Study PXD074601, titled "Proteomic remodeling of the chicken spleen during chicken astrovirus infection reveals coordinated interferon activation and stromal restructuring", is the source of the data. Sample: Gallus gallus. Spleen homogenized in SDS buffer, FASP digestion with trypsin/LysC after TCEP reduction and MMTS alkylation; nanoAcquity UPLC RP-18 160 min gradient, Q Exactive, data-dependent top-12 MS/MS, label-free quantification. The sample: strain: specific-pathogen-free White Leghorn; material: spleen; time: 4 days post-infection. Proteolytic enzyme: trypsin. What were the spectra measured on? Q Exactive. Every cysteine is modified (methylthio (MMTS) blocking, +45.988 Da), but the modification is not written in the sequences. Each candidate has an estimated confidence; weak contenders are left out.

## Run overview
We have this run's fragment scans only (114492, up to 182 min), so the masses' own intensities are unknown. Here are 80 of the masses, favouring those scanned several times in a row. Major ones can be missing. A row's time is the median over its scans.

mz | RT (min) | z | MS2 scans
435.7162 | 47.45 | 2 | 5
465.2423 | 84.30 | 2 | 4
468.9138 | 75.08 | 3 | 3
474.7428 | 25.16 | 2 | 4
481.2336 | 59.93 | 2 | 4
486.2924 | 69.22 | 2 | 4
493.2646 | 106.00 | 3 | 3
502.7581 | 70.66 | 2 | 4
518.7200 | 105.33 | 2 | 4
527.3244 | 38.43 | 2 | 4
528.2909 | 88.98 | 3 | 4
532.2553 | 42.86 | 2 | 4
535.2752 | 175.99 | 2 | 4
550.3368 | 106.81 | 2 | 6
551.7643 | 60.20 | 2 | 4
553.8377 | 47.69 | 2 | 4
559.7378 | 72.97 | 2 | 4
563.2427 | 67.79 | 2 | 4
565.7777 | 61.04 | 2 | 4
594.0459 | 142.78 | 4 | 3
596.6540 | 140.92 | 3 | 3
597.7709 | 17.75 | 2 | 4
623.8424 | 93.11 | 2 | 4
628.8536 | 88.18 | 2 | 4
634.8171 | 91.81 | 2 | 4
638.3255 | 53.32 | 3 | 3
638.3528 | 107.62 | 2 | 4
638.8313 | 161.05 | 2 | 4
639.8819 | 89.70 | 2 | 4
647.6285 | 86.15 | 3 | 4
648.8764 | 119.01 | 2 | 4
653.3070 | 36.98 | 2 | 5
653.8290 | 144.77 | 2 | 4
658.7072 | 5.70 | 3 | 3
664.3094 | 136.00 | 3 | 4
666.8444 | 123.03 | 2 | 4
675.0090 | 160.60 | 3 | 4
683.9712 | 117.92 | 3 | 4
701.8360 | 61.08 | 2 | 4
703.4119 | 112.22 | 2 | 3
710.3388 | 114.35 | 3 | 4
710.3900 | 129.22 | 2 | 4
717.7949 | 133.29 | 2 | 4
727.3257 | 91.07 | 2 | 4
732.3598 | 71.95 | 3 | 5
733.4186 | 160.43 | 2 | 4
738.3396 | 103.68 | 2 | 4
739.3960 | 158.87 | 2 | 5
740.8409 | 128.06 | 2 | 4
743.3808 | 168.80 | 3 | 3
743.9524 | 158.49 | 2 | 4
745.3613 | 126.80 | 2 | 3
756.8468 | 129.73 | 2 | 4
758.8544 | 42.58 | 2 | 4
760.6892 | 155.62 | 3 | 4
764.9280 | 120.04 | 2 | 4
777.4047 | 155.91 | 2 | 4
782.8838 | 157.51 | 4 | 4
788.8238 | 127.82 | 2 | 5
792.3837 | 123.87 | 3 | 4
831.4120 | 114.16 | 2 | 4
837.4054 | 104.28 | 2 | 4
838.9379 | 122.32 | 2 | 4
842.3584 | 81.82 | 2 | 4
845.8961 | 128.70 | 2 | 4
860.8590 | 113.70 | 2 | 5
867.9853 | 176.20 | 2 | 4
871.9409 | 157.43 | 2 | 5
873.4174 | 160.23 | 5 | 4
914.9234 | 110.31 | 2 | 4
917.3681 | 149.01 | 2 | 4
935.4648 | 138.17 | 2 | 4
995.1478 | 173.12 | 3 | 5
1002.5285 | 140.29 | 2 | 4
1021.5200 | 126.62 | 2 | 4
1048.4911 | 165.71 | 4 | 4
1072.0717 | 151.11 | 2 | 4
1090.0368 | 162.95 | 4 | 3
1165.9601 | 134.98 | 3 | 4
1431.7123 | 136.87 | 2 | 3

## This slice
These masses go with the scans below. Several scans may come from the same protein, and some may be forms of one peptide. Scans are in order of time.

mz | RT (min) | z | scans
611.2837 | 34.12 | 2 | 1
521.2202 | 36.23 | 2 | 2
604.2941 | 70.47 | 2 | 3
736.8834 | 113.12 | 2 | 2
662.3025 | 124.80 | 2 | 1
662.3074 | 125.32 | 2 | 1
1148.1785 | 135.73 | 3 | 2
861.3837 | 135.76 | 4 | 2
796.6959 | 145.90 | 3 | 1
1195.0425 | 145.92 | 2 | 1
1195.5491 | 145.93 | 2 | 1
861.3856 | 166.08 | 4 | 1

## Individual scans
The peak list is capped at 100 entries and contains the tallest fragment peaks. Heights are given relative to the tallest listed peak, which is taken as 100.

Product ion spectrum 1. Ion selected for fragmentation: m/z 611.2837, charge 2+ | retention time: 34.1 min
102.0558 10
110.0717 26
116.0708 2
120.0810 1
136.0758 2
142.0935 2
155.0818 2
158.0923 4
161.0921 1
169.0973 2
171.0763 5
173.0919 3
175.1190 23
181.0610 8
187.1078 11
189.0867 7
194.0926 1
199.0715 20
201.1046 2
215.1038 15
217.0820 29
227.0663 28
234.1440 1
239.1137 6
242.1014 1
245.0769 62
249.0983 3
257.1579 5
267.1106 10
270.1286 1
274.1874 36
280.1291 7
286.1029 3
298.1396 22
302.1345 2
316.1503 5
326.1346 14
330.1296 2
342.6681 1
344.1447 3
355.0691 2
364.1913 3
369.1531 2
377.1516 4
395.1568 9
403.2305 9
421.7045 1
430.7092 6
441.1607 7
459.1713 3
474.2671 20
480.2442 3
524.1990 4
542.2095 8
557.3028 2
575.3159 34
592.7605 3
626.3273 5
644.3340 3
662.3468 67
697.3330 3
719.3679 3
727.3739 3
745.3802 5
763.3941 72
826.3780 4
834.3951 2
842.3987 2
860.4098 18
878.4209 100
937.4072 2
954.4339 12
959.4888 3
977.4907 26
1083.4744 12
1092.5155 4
First choice: EDVDTSTAEVR 99%
Labelled peaks: 175.1190 = y1, 274.1874 = y2, 403.2305 = y3, 474.2671 = y4, 575.3159 = y5, 662.3468 = y6, 763.3941 = y7, 878.4209 = y8, 977.4907 = y9, 1092.5155 = y10, 245.0769 = b2, 344.1447 = b3, 459.1713 = b4, 158.0923 = y1-NH3, 257.1579 = y2-NH3, 557.3028 = y5-H2O, 644.3340 = y6-H2O, 745.3802 = y7-H2O, 860.4098 = y8-H2O, 430.7092 = y8-H2O++, 480.2442 = y9-H2O++, 227.0663 = b2-H2O, 326.1346 = b3-H2O, 441.1607 = b4-H2O, 542.2095 = b5-H2O, 102.0558 = a1, 217.0820 = a2, 316.1503 = a3, 155.0818 = int TA-H2O, 161.0921 = int TS-CO, 171.0763 = int TS-H2O, 173.0919 = int TA, 187.1078 = int DV-CO, 189.0867 = int TS, 215.1038 = int DV, 302.1345 = int TAE, 330.1296 = int DVD

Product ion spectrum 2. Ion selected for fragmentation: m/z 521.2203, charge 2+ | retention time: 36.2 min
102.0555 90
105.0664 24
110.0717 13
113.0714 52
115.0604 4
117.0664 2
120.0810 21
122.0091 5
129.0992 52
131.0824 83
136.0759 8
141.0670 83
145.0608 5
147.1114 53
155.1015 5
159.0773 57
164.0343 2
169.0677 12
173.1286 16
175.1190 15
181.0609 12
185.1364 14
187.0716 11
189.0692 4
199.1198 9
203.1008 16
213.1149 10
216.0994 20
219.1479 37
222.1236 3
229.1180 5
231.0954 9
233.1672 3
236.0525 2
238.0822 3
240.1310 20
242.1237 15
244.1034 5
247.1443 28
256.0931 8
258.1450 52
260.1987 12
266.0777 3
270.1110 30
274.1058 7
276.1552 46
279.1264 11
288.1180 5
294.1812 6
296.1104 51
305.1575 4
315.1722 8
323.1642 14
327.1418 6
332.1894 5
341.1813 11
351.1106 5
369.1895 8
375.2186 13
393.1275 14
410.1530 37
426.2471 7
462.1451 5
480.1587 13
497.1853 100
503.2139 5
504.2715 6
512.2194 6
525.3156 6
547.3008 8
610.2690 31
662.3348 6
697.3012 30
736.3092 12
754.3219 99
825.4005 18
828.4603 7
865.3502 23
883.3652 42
First choice: GTEGSLSNCK 99%
Labelled peaks: 147.1114 = y1, 296.1104 = y2, 410.1530 = y3, 497.1853 = y4, 610.2690 = y5, 697.3012 = y6, 754.3219 = y7, 883.3652 = y8, 159.0773 = b2, 288.1180 = b3, 393.1275 = y3-NH3, 480.1587 = y4-NH3, 736.3092 = y7-H2O, 865.3502 = y8-H2O, 141.0670 = b2-H2O, 270.1110 = b3-H2O, 131.0824 = a2, 512.2194 = precursor-H2O++, 117.0664 = int GS-CO, 145.0608 = int GS, 187.0716 = int EG, 203.1008 = int TE-CO, 231.0954 = int TE, 256.0931 = int EGS-H2O, 258.1450 = int GSL, 274.1058 = int EGS, 102.0555 = imm E

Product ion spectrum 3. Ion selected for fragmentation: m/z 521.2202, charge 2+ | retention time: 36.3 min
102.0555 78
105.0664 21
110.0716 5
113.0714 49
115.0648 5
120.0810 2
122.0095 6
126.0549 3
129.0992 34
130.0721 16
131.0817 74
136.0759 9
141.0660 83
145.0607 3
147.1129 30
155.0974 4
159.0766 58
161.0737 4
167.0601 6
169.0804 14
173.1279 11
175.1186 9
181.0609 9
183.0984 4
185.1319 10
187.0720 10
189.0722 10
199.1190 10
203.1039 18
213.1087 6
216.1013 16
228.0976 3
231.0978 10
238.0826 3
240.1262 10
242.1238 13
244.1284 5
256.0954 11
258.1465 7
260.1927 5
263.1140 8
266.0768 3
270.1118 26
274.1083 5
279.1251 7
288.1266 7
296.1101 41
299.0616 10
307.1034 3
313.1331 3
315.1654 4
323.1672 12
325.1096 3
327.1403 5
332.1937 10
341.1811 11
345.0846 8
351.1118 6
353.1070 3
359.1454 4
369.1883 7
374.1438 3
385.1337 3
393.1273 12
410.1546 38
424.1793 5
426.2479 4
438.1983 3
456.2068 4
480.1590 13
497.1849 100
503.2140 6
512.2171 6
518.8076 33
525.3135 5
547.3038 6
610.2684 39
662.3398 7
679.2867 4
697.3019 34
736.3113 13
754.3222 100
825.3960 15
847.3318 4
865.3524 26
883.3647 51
Same precursor as scan 2 and at about the same time. The peaks in common include that scan's y1, y2, y3, y4, y5, y6, y7 and y8.
First choice: GTEGSLSNCK 99%
Labelled peaks: 147.1129 = y1, 296.1101 = y2, 410.1546 = y3, 497.1849 = y4, 610.2684 = y5, 697.3019 = y6, 754.3222 = y7, 883.3647 = y8, 159.0766 = b2, 393.1273 = y3-NH3, 480.1590 = y4-NH3, 679.2867 = y6-H2O, 736.3113 = y7-H2O, 865.3524 = y8-H2O, 141.0660 = b2-H2O, 270.1118 = b3-H2O, 131.0817 = a2, 512.2171 = precursor-H2O++, 145.0607 = int GS, 187.0720 = int EG, 203.1039 = int TE-CO, 231.0978 = int TE, 258.1465 = int GSL, 315.1654 = int LSN, 102.0555 = imm E

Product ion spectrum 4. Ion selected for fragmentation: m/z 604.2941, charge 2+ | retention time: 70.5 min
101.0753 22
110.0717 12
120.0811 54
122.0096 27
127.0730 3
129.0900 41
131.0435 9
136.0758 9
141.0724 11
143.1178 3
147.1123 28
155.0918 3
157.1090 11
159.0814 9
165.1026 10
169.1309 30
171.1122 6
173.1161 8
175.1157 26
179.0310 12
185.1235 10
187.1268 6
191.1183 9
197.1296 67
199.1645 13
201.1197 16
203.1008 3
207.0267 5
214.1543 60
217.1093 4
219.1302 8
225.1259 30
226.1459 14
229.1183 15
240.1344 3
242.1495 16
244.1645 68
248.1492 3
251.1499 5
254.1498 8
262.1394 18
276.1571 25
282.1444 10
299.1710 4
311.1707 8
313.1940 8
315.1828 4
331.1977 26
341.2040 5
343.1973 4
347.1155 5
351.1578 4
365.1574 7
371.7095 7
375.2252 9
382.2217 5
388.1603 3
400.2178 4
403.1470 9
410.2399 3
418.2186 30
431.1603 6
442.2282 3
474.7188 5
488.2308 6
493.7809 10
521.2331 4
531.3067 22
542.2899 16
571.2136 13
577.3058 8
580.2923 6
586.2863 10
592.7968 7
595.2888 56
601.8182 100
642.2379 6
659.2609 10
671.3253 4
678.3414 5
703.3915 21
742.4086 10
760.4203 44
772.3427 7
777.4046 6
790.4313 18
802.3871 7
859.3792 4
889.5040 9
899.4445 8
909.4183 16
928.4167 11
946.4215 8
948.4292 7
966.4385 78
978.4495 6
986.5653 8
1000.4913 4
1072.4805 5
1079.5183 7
First choice: QLGCGTALSSPK 99%
Labelled peaks: 147.1123 = y1, 244.1645 = y2, 331.1977 = y3, 531.3067 = y5, 703.3915 = y7, 760.4203 = y8, 909.4183 = y9, 966.4385 = y10, 1079.5183 = y11, 242.1495 = b2, 299.1710 = b3, 400.2178 = y4-H2O, 343.1973 = y7-H2O++, 742.4086 = y8-H2O, 371.7095 = y8-H2O++, 948.4292 = y10-H2O, 474.7188 = y10-H2O++, 225.1259 = b2-NH3, 282.1444 = b3-NH3, 659.2609 = b7-H2O, 772.3427 = b8-H2O, 859.3792 = b9-H2O, 946.4215 = b10-H2O, 214.1543 = a2, 595.2888 = precursor-H2O++

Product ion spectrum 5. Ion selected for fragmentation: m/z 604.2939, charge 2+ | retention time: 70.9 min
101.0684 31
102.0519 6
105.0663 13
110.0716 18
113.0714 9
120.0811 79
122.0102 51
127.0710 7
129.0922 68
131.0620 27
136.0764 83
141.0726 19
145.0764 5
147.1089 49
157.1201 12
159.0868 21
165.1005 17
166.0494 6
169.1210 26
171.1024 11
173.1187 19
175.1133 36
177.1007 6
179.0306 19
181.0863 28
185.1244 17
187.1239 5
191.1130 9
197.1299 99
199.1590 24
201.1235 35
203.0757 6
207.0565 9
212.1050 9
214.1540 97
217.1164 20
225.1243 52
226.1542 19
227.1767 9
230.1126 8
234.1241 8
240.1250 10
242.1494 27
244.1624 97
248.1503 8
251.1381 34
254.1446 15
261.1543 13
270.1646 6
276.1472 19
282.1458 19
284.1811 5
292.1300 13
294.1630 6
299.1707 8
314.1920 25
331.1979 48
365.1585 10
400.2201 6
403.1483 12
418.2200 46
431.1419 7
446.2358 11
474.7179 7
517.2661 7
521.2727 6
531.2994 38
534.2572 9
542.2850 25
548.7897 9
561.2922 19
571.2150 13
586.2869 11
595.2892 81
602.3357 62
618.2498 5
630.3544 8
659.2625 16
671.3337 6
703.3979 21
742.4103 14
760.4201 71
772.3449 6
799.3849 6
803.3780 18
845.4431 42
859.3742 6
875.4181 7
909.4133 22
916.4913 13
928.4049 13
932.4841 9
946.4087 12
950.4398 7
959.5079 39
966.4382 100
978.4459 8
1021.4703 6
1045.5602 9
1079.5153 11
Same precursor as scan 4 and at about the same time. Recurring here: that scan's b3, y2, y3, y7, y8, y9, y10 and y11.
First choice: QLGCGTALSSPK 99%
Labelled peaks: 244.1624 = y2, 331.1979 = y3, 703.3979 = y7, 760.4201 = y8, 909.4133 = y9, 966.4382 = y10, 1079.5153 = y11, 242.1494 = b2, 299.1707 = b3, 226.1542 = y2-H2O, 400.2201 = y4-H2O, 742.4103 = y8-H2O, 474.7179 = y10-H2O++, 225.1243 = b2-NH3, 282.1458 = b3-NH3, 431.1419 = b4-NH3, 659.2625 = b7-H2O, 772.3449 = b8-H2O, 859.3742 = b9-H2O, 946.4087 = b10-H2O, 214.1540 = a2, 595.2892 = precursor-H2O++, 230.1126 = int GTA

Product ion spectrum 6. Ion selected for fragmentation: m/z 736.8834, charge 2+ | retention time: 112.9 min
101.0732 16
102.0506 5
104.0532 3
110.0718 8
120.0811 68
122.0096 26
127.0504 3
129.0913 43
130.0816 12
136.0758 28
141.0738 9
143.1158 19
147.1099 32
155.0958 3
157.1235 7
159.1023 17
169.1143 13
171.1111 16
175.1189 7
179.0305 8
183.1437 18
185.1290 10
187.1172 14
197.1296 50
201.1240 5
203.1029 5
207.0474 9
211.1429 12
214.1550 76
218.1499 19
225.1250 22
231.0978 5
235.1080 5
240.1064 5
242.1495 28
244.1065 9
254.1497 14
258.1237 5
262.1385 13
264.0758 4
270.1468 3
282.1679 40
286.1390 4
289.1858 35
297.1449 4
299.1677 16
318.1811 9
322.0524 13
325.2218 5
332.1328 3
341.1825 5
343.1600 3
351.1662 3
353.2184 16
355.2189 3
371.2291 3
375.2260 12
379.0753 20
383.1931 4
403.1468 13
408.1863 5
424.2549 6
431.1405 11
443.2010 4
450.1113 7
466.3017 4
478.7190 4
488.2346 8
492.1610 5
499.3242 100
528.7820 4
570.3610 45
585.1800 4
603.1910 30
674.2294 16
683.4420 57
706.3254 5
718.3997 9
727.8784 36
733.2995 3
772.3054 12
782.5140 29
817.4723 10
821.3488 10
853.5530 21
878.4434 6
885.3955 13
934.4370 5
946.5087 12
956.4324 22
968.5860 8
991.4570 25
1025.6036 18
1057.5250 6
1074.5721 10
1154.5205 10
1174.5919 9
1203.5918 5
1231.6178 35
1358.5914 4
First choice: QLGCGDAVLAPIAAK 99%
Labelled peaks: 147.1099 = y1, 218.1499 = y2, 289.1858 = y3, 499.3242 = y5, 570.3610 = y6, 683.4420 = y7, 782.5140 = y8, 853.5530 = y9, 968.5860 = y10, 1025.6036 = y11, 1174.5919 = y12, 1231.6178 = y13, 242.1495 = b2, 299.1677 = b3, 201.1240 = y2-NH3, 225.1250 = b2-NH3, 431.1405 = b4-NH3, 603.1910 = b6-NH3, 674.2294 = b7-NH3, 772.3054 = b8-H2O, 885.3955 = b9-H2O, 956.4324 = b10-H2O, 214.1550 = a2, 727.8784 = precursor-H2O++, 171.1111 = int LG, 185.1290 = int LA, 211.1429 = int PI, 286.1390 = int DAV, 322.0524 = int CGD, 343.1600 = int GDAV, 353.2184 = int APIA, 379.0753 = int GCGD

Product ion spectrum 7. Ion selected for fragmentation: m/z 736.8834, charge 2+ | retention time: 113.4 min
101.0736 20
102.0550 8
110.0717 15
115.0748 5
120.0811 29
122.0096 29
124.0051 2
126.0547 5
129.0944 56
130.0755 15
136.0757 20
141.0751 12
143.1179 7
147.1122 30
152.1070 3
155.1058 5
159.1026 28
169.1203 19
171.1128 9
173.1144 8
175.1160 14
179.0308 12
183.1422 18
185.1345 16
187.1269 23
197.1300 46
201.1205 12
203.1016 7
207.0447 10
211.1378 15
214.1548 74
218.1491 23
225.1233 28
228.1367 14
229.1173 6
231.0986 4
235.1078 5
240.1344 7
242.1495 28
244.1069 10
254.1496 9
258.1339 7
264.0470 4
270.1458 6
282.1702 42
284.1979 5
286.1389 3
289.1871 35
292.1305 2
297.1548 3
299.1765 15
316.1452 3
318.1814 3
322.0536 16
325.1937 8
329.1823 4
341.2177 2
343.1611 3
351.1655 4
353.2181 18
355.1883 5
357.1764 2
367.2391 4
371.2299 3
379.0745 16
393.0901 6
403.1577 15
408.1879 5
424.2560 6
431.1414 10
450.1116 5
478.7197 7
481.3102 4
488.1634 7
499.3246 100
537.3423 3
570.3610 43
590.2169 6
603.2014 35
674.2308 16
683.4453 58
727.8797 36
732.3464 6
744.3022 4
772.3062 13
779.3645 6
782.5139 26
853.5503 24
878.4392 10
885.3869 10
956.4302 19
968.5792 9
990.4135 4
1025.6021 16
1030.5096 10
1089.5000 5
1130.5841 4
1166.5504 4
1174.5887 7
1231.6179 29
Same precursor as scan 6. Recurring here: that scan's y6, y7, y8, y9, y10, y11, y12 and y13.
First choice: QLGCGDAVLAPIAAK 99%
Labelled peaks: 147.1122 = y1, 218.1491 = y2, 289.1871 = y3, 499.3246 = y5, 570.3610 = y6, 683.4453 = y7, 782.5139 = y8, 853.5503 = y9, 968.5792 = y10, 1025.6021 = y11, 1174.5887 = y12, 1231.6179 = y13, 242.1495 = b2, 201.1205 = y2-NH3, 225.1233 = b2-NH3, 431.1414 = b4-NH3, 488.1634 = b5-NH3, 674.2308 = b7-NH3, 772.3062 = b8-H2O, 956.4302 = b10-H2O, 214.1548 = a2, 727.8797 = precursor-H2O++, 143.1179 = int LG-CO, 171.1128 = int LG, 264.0470 = int GCG, 284.1979 = int AVL, 286.1389 = int DAV, 322.0536 = int CGD, 343.1611 = int GDAV, 353.2181 = int APIA, 379.0745 = int GCGD, 393.0901 = int CGDA

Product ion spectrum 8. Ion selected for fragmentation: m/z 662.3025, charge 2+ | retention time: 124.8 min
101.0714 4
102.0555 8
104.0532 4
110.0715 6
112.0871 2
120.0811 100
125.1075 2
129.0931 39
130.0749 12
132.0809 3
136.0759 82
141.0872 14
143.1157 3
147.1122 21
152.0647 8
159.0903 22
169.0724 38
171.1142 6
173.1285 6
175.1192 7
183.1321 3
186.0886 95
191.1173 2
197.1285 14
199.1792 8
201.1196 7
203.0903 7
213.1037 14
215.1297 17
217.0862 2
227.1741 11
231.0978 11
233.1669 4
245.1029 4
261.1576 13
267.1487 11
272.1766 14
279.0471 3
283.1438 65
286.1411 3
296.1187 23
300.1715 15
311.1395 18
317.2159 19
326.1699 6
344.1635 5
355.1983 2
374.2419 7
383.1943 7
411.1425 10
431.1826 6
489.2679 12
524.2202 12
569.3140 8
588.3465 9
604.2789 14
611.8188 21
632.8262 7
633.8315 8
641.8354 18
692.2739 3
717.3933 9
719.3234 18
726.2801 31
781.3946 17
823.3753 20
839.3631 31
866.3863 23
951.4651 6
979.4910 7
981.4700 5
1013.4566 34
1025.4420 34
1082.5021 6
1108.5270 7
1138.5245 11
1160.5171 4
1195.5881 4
First choice: GQIWLSDLDCK 90%
Labelled peaks: 147.1122 = y1, 524.2202 = y4, 726.2801 = y6, 839.3631 = y7, 1025.4420 = y8, 1138.5245 = y9, 186.0886 = b2, 101.0714 = imm Q, 159.0903 = imm W

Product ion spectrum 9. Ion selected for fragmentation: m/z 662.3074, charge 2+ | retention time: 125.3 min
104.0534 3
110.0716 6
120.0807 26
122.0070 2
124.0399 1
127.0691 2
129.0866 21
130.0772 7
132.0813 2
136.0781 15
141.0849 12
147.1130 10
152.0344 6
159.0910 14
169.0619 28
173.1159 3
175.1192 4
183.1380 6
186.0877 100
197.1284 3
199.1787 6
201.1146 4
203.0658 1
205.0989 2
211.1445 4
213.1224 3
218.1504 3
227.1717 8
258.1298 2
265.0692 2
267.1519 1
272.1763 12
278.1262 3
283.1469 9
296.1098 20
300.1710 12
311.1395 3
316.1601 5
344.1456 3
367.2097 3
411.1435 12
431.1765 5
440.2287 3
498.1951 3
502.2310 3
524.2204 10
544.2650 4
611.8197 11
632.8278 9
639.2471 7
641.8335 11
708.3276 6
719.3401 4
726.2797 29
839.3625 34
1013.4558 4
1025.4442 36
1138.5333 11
The same precursor as scan 8. Shared peaks include scan 8's b2, y1, y4, y6, y7, y8 and y9.
First choice: GQIWLSDLDCK 99%
Labelled peaks: 147.1130 = y1, 296.1098 = y2, 524.2204 = y4, 639.2471 = y5, 726.2797 = y6, 839.3625 = y7, 1025.4442 = y8, 1138.5333 = y9, 186.0877 = b2, 169.0619 = b2-NH3, 203.0658 = int SD, 272.1763 = int IW-CO, 300.1710 = int IW, 344.1456 = int DLD, 431.1765 = int SDLD, 502.2310 = int WLSD, 159.0910 = imm W

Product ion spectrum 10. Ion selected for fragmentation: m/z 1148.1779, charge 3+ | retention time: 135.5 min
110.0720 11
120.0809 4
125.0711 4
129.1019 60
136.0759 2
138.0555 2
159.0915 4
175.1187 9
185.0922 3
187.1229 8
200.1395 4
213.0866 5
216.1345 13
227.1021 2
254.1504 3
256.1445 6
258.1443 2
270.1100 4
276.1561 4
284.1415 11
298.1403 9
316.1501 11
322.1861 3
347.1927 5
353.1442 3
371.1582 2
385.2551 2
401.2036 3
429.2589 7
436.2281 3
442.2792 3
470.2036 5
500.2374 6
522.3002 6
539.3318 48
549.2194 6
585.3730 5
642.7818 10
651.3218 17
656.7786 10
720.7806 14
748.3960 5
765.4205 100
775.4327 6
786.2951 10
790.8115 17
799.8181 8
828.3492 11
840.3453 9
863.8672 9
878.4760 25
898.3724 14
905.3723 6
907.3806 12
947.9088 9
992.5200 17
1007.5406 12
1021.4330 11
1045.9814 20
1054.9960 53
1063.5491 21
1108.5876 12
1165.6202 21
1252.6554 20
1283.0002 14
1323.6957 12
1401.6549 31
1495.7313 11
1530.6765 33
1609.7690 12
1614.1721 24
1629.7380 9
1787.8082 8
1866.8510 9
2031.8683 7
First choice: SKPWGENICNHVEDASVECSGTEIPEPGPLR 99%
Labelled peaks: 175.1187 = y1, 385.2551 = y3, 442.2792 = y4, 539.3318 = y5, 765.4205 = y7, 1007.5406 = y9, 1108.5876 = y10, 1165.6202 = y11, 1252.6554 = y12, 1401.6549 = y13, 1530.6765 = y14, 1629.7380 = y15, 1787.8082 = y17, 2031.8683 = y19, 1614.1721 = y29++, 216.1345 = b2, 656.7786 = b11++, 828.3492 = b14++, 863.8672 = b15++, 907.3806 = b16++, 1021.4330 = b18++, 1283.0002 = b23++, 522.3002 = y5-NH3, 748.3960 = y7-NH3, 898.3724 = b16-H2O++, 947.9088 = b17-H2O++, 227.1021 = int PE, 258.1443 = int ASV, 298.1403 = int SVE-H2O, 316.1501 = int SVE, 401.2036 = int GTEI, 470.2036 = int PWGE, 110.0720 = imm H, 159.0915 = imm W

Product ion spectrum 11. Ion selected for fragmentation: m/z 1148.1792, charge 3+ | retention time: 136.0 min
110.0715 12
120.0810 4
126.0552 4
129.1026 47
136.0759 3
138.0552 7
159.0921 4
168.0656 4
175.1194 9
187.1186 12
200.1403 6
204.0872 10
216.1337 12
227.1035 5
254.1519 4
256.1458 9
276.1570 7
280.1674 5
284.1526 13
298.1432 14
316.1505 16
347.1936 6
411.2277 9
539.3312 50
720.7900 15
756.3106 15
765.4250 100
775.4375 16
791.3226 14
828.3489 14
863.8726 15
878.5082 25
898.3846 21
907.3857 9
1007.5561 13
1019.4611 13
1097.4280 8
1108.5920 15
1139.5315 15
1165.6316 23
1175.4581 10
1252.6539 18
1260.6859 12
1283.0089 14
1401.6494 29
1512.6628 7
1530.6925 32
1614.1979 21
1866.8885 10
The same precursor as scan 10. Shared peaks include scan 10's y7, y9, y10, y11, y12, y13, y14 and y29++.
First choice: SKPWGENICNHVEDASVECSGTEIPEPGPLR 90%
Labelled peaks: 175.1194 = y1, 539.3312 = y5, 765.4250 = y7, 878.5082 = y8, 1007.5561 = y9, 1108.5920 = y10, 1165.6316 = y11, 1252.6539 = y12, 1401.6494 = y13, 1530.6925 = y14, 1614.1979 = y29++, 216.1337 = b2, 828.3489 = b14++, 863.8726 = b15++, 907.3857 = b16++, 1283.0089 = b23++, 898.3846 = b16-H2O++, 227.1035 = int PE, 316.1505 = int SVE, 110.0715 = imm H, 159.0921 = imm W

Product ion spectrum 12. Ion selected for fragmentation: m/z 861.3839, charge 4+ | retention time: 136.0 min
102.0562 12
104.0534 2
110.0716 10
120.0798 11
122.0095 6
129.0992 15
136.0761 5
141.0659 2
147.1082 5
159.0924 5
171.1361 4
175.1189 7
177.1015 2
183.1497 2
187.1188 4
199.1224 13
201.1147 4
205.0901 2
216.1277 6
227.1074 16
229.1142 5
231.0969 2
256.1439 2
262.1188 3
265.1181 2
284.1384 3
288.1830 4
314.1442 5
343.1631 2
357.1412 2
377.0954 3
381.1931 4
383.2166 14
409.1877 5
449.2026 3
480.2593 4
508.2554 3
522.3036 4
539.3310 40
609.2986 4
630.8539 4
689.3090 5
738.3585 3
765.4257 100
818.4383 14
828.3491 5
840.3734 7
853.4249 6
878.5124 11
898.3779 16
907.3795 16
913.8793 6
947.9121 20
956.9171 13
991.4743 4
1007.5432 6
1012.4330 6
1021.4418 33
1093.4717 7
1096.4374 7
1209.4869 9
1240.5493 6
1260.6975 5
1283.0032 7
The same neutral mass as scan 10, at another charge. Shared peaks include scan 10's b14++, b16++, b18++, b23++, y1, y5, y7 and y9.
First choice: SKPWGENICNHVEDASVECSGTEIPEPGPLR 90%
Labelled peaks: 175.1189 = y1, 539.3310 = y5, 765.4257 = y7, 383.2166 = y7++, 878.5124 = y8, 1007.5432 = y9, 343.1631 = b6++, 828.3491 = b14++, 907.3795 = b16++, 956.9171 = b17++, 1021.4418 = b18++, 1283.0032 = b23++, 522.3036 = y5-NH3, 898.3779 = b16-H2O++, 947.9121 = b17-H2O++, 1012.4330 = b18-H2O++, 1209.4869 = b22-H2O++, 231.0969 = int TE, 256.1439 = int PW-CO, 284.1384 = int PW, 102.0562 = imm E, 110.0716 = imm H, 159.0924 = imm W

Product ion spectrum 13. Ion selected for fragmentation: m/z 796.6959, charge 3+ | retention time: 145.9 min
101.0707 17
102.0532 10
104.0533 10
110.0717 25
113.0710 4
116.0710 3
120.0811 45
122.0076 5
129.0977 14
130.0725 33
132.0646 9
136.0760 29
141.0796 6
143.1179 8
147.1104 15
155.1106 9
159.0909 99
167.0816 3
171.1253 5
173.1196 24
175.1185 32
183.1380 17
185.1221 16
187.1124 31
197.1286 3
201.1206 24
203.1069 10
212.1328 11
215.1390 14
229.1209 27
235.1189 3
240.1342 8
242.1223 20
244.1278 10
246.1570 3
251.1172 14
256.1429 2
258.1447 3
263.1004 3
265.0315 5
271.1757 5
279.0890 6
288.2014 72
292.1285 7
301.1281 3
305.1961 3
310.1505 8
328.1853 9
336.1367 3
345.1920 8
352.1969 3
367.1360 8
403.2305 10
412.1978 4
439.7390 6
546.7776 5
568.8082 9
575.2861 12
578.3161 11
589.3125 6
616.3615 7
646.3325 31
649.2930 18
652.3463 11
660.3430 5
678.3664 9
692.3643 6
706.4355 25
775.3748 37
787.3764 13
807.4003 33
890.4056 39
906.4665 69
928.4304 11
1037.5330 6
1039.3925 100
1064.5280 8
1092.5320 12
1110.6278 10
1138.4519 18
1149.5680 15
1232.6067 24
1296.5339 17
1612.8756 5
First choice: VEVLHNDVWGTVCDEGWDLR 99%
Labelled peaks: 175.1185 = y1, 288.2014 = y2, 403.2305 = y3, 589.3125 = y4, 646.3325 = y5, 775.3748 = y6, 890.4056 = y7, 1039.3925 = y8, 1138.4519 = y9, 1296.5339 = y11, 229.1209 = b2, 328.1853 = b3, 692.3643 = b6, 807.4003 = b7, 906.4665 = b8, 1092.5320 = b9, 546.7776 = b9++, 1149.5680 = b10, 575.2861 = b10++, 271.1757 = y2-NH3, 1232.6067 = b11-H2O, 201.1206 = a2, 240.1342 = int GTV-H2O, 258.1447 = int GTV, 265.0315 = int CD, 367.1360 = int HND, 110.0717 = imm H, 159.0909 = imm W

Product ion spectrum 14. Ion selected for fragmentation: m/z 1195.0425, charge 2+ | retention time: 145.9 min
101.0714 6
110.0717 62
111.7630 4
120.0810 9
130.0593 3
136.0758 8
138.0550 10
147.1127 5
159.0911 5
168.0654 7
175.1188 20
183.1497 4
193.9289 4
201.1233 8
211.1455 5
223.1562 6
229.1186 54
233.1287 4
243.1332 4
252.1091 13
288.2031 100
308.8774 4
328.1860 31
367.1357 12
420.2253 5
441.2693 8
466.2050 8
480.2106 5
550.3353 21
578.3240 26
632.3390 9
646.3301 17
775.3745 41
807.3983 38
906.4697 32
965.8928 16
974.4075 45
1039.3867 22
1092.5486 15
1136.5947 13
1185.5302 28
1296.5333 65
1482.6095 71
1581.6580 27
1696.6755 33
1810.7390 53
First choice: VEVLHNDVWGTVCDEGWDLR as its M+1 isotope 99%
Labelled peaks: 175.1188 = y1, 288.2031 = y2, 646.3301 = y5, 775.3745 = y6, 1039.3867 = y8, 1296.5333 = y11, 1482.6095 = y12, 1581.6580 = y13, 1810.7390 = y15, 974.4075 = y16++, 229.1186 = b2, 328.1860 = b3, 441.2693 = b4, 578.3240 = b5, 807.3983 = b7, 906.4697 = b8, 1092.5486 = b9, 965.8928 = y16-NH3++, 201.1233 = a2, 550.3353 = a5, 1185.5302 = precursor-H2O++, 252.1091 = int HN, 367.1357 = int HND, 466.2050 = int HNDV, 110.0717 = imm H, 159.0911 = imm W

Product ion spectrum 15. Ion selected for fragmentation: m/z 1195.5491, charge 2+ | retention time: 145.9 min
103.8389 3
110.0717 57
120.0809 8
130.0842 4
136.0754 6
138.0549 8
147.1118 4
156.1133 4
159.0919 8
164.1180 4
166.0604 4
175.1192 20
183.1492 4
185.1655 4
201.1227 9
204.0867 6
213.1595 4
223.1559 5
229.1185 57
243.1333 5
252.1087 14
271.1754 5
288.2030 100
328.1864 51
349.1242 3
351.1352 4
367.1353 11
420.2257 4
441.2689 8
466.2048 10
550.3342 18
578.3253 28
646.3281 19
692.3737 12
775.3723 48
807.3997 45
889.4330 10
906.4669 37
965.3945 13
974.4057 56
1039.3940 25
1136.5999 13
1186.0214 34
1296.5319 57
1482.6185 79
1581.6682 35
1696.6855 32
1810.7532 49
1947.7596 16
First choice: VEVLHNDVWGTVCDEGWDLR as its M+2 isotope 99%
Labelled peaks: 175.1192 = y1, 288.2030 = y2, 646.3281 = y5, 775.3723 = y6, 1039.3940 = y8, 1296.5319 = y11, 1482.6185 = y12, 1581.6682 = y13, 1696.6855 = y14, 1810.7532 = y15, 974.4057 = y16++, 229.1185 = b2, 328.1864 = b3, 441.2689 = b4, 578.3253 = b5, 692.3737 = b6, 807.3997 = b7, 906.4669 = b8, 271.1754 = y2-NH3, 965.3945 = y16-H2O++, 889.4330 = b8-NH3, 201.1227 = a2, 550.3342 = a5, 1186.0214 = precursor-NH3++, 185.1655 = int VL-CO, 213.1595 = int VL, 252.1087 = int HN, 367.1353 = int HND, 466.2048 = int HNDV, 110.0717 = imm H, 159.0919 = imm W

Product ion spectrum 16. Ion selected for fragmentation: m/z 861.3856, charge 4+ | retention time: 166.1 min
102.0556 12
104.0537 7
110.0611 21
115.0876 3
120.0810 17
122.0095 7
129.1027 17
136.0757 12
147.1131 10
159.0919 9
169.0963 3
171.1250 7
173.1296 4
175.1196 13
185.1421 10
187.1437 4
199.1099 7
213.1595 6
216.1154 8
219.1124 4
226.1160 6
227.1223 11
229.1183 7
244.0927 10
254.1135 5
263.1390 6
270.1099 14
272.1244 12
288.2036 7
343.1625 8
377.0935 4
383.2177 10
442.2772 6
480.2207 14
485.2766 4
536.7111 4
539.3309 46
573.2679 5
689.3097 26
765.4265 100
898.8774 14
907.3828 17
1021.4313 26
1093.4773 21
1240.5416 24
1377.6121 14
Same neutral mass as scan 10, in a different charge state, but 31 min later. The peaks in common include that scan's b16++, b18++, y1, y4, y5 and y7.
First choice: SKPWGENICNHVEDASVECSGTEIPEPGPLR 90%
Labelled peaks: 175.1196 = y1, 288.2036 = y2, 442.2772 = y4, 539.3309 = y5, 765.4265 = y7, 383.2177 = y7++, 907.3828 = b16++, 1021.4313 = b18++, 199.1099 = b2-NH3, 898.8774 = b16-NH3++, 229.1183 = int VE, 244.0927 = int EN, 480.2207 = int NHVE, 102.0556 = imm E, 159.0919 = imm W

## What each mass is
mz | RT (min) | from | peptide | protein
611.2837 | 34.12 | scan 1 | EDVDTSTAEVR | PIT54
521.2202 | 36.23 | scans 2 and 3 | GTEGSLSNCK | PIT54
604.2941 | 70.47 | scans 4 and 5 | QLGCGTALSSPK | PIT54
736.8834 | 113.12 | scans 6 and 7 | QLGCGDAVLAPIAAK | PIT54
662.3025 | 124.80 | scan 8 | GQIWLSDLDCK | PIT54
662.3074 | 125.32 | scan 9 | GQIWLSDLDCK | PIT54
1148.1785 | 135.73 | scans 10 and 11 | SKPWGENICNHVEDASVECSGTEIPEPGPLR | PIT54
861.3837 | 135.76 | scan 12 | SKPWGENICNHVEDASVECSGTEIPEPGPLR | PIT54
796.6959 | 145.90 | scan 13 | VEVLHNDVWGTVCDEGWDLR | PIT54
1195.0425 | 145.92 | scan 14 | VEVLHNDVWGTVCDEGWDLR as its M+1 isotope | PIT54
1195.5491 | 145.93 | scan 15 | VEVLHNDVWGTVCDEGWDLR as its M+2 isotope | PIT54
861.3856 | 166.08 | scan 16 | SKPWGENICNHVEDASVECSGTEIPEPGPLR | PIT54

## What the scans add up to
- Scans 1, 2, 3, 4, 5, 6, 7, 8, 9, 10, 11, 12, 13, 14, 15 and 16: 7 peptides of Soluble scavenger receptor cysteine-rich domain-containing protein SSC5D (PIT54, A0A8V0XEL0). These scans cover residues 58-68, 80-99, 107-118, 127-178 and 217-231 of its 508 residues.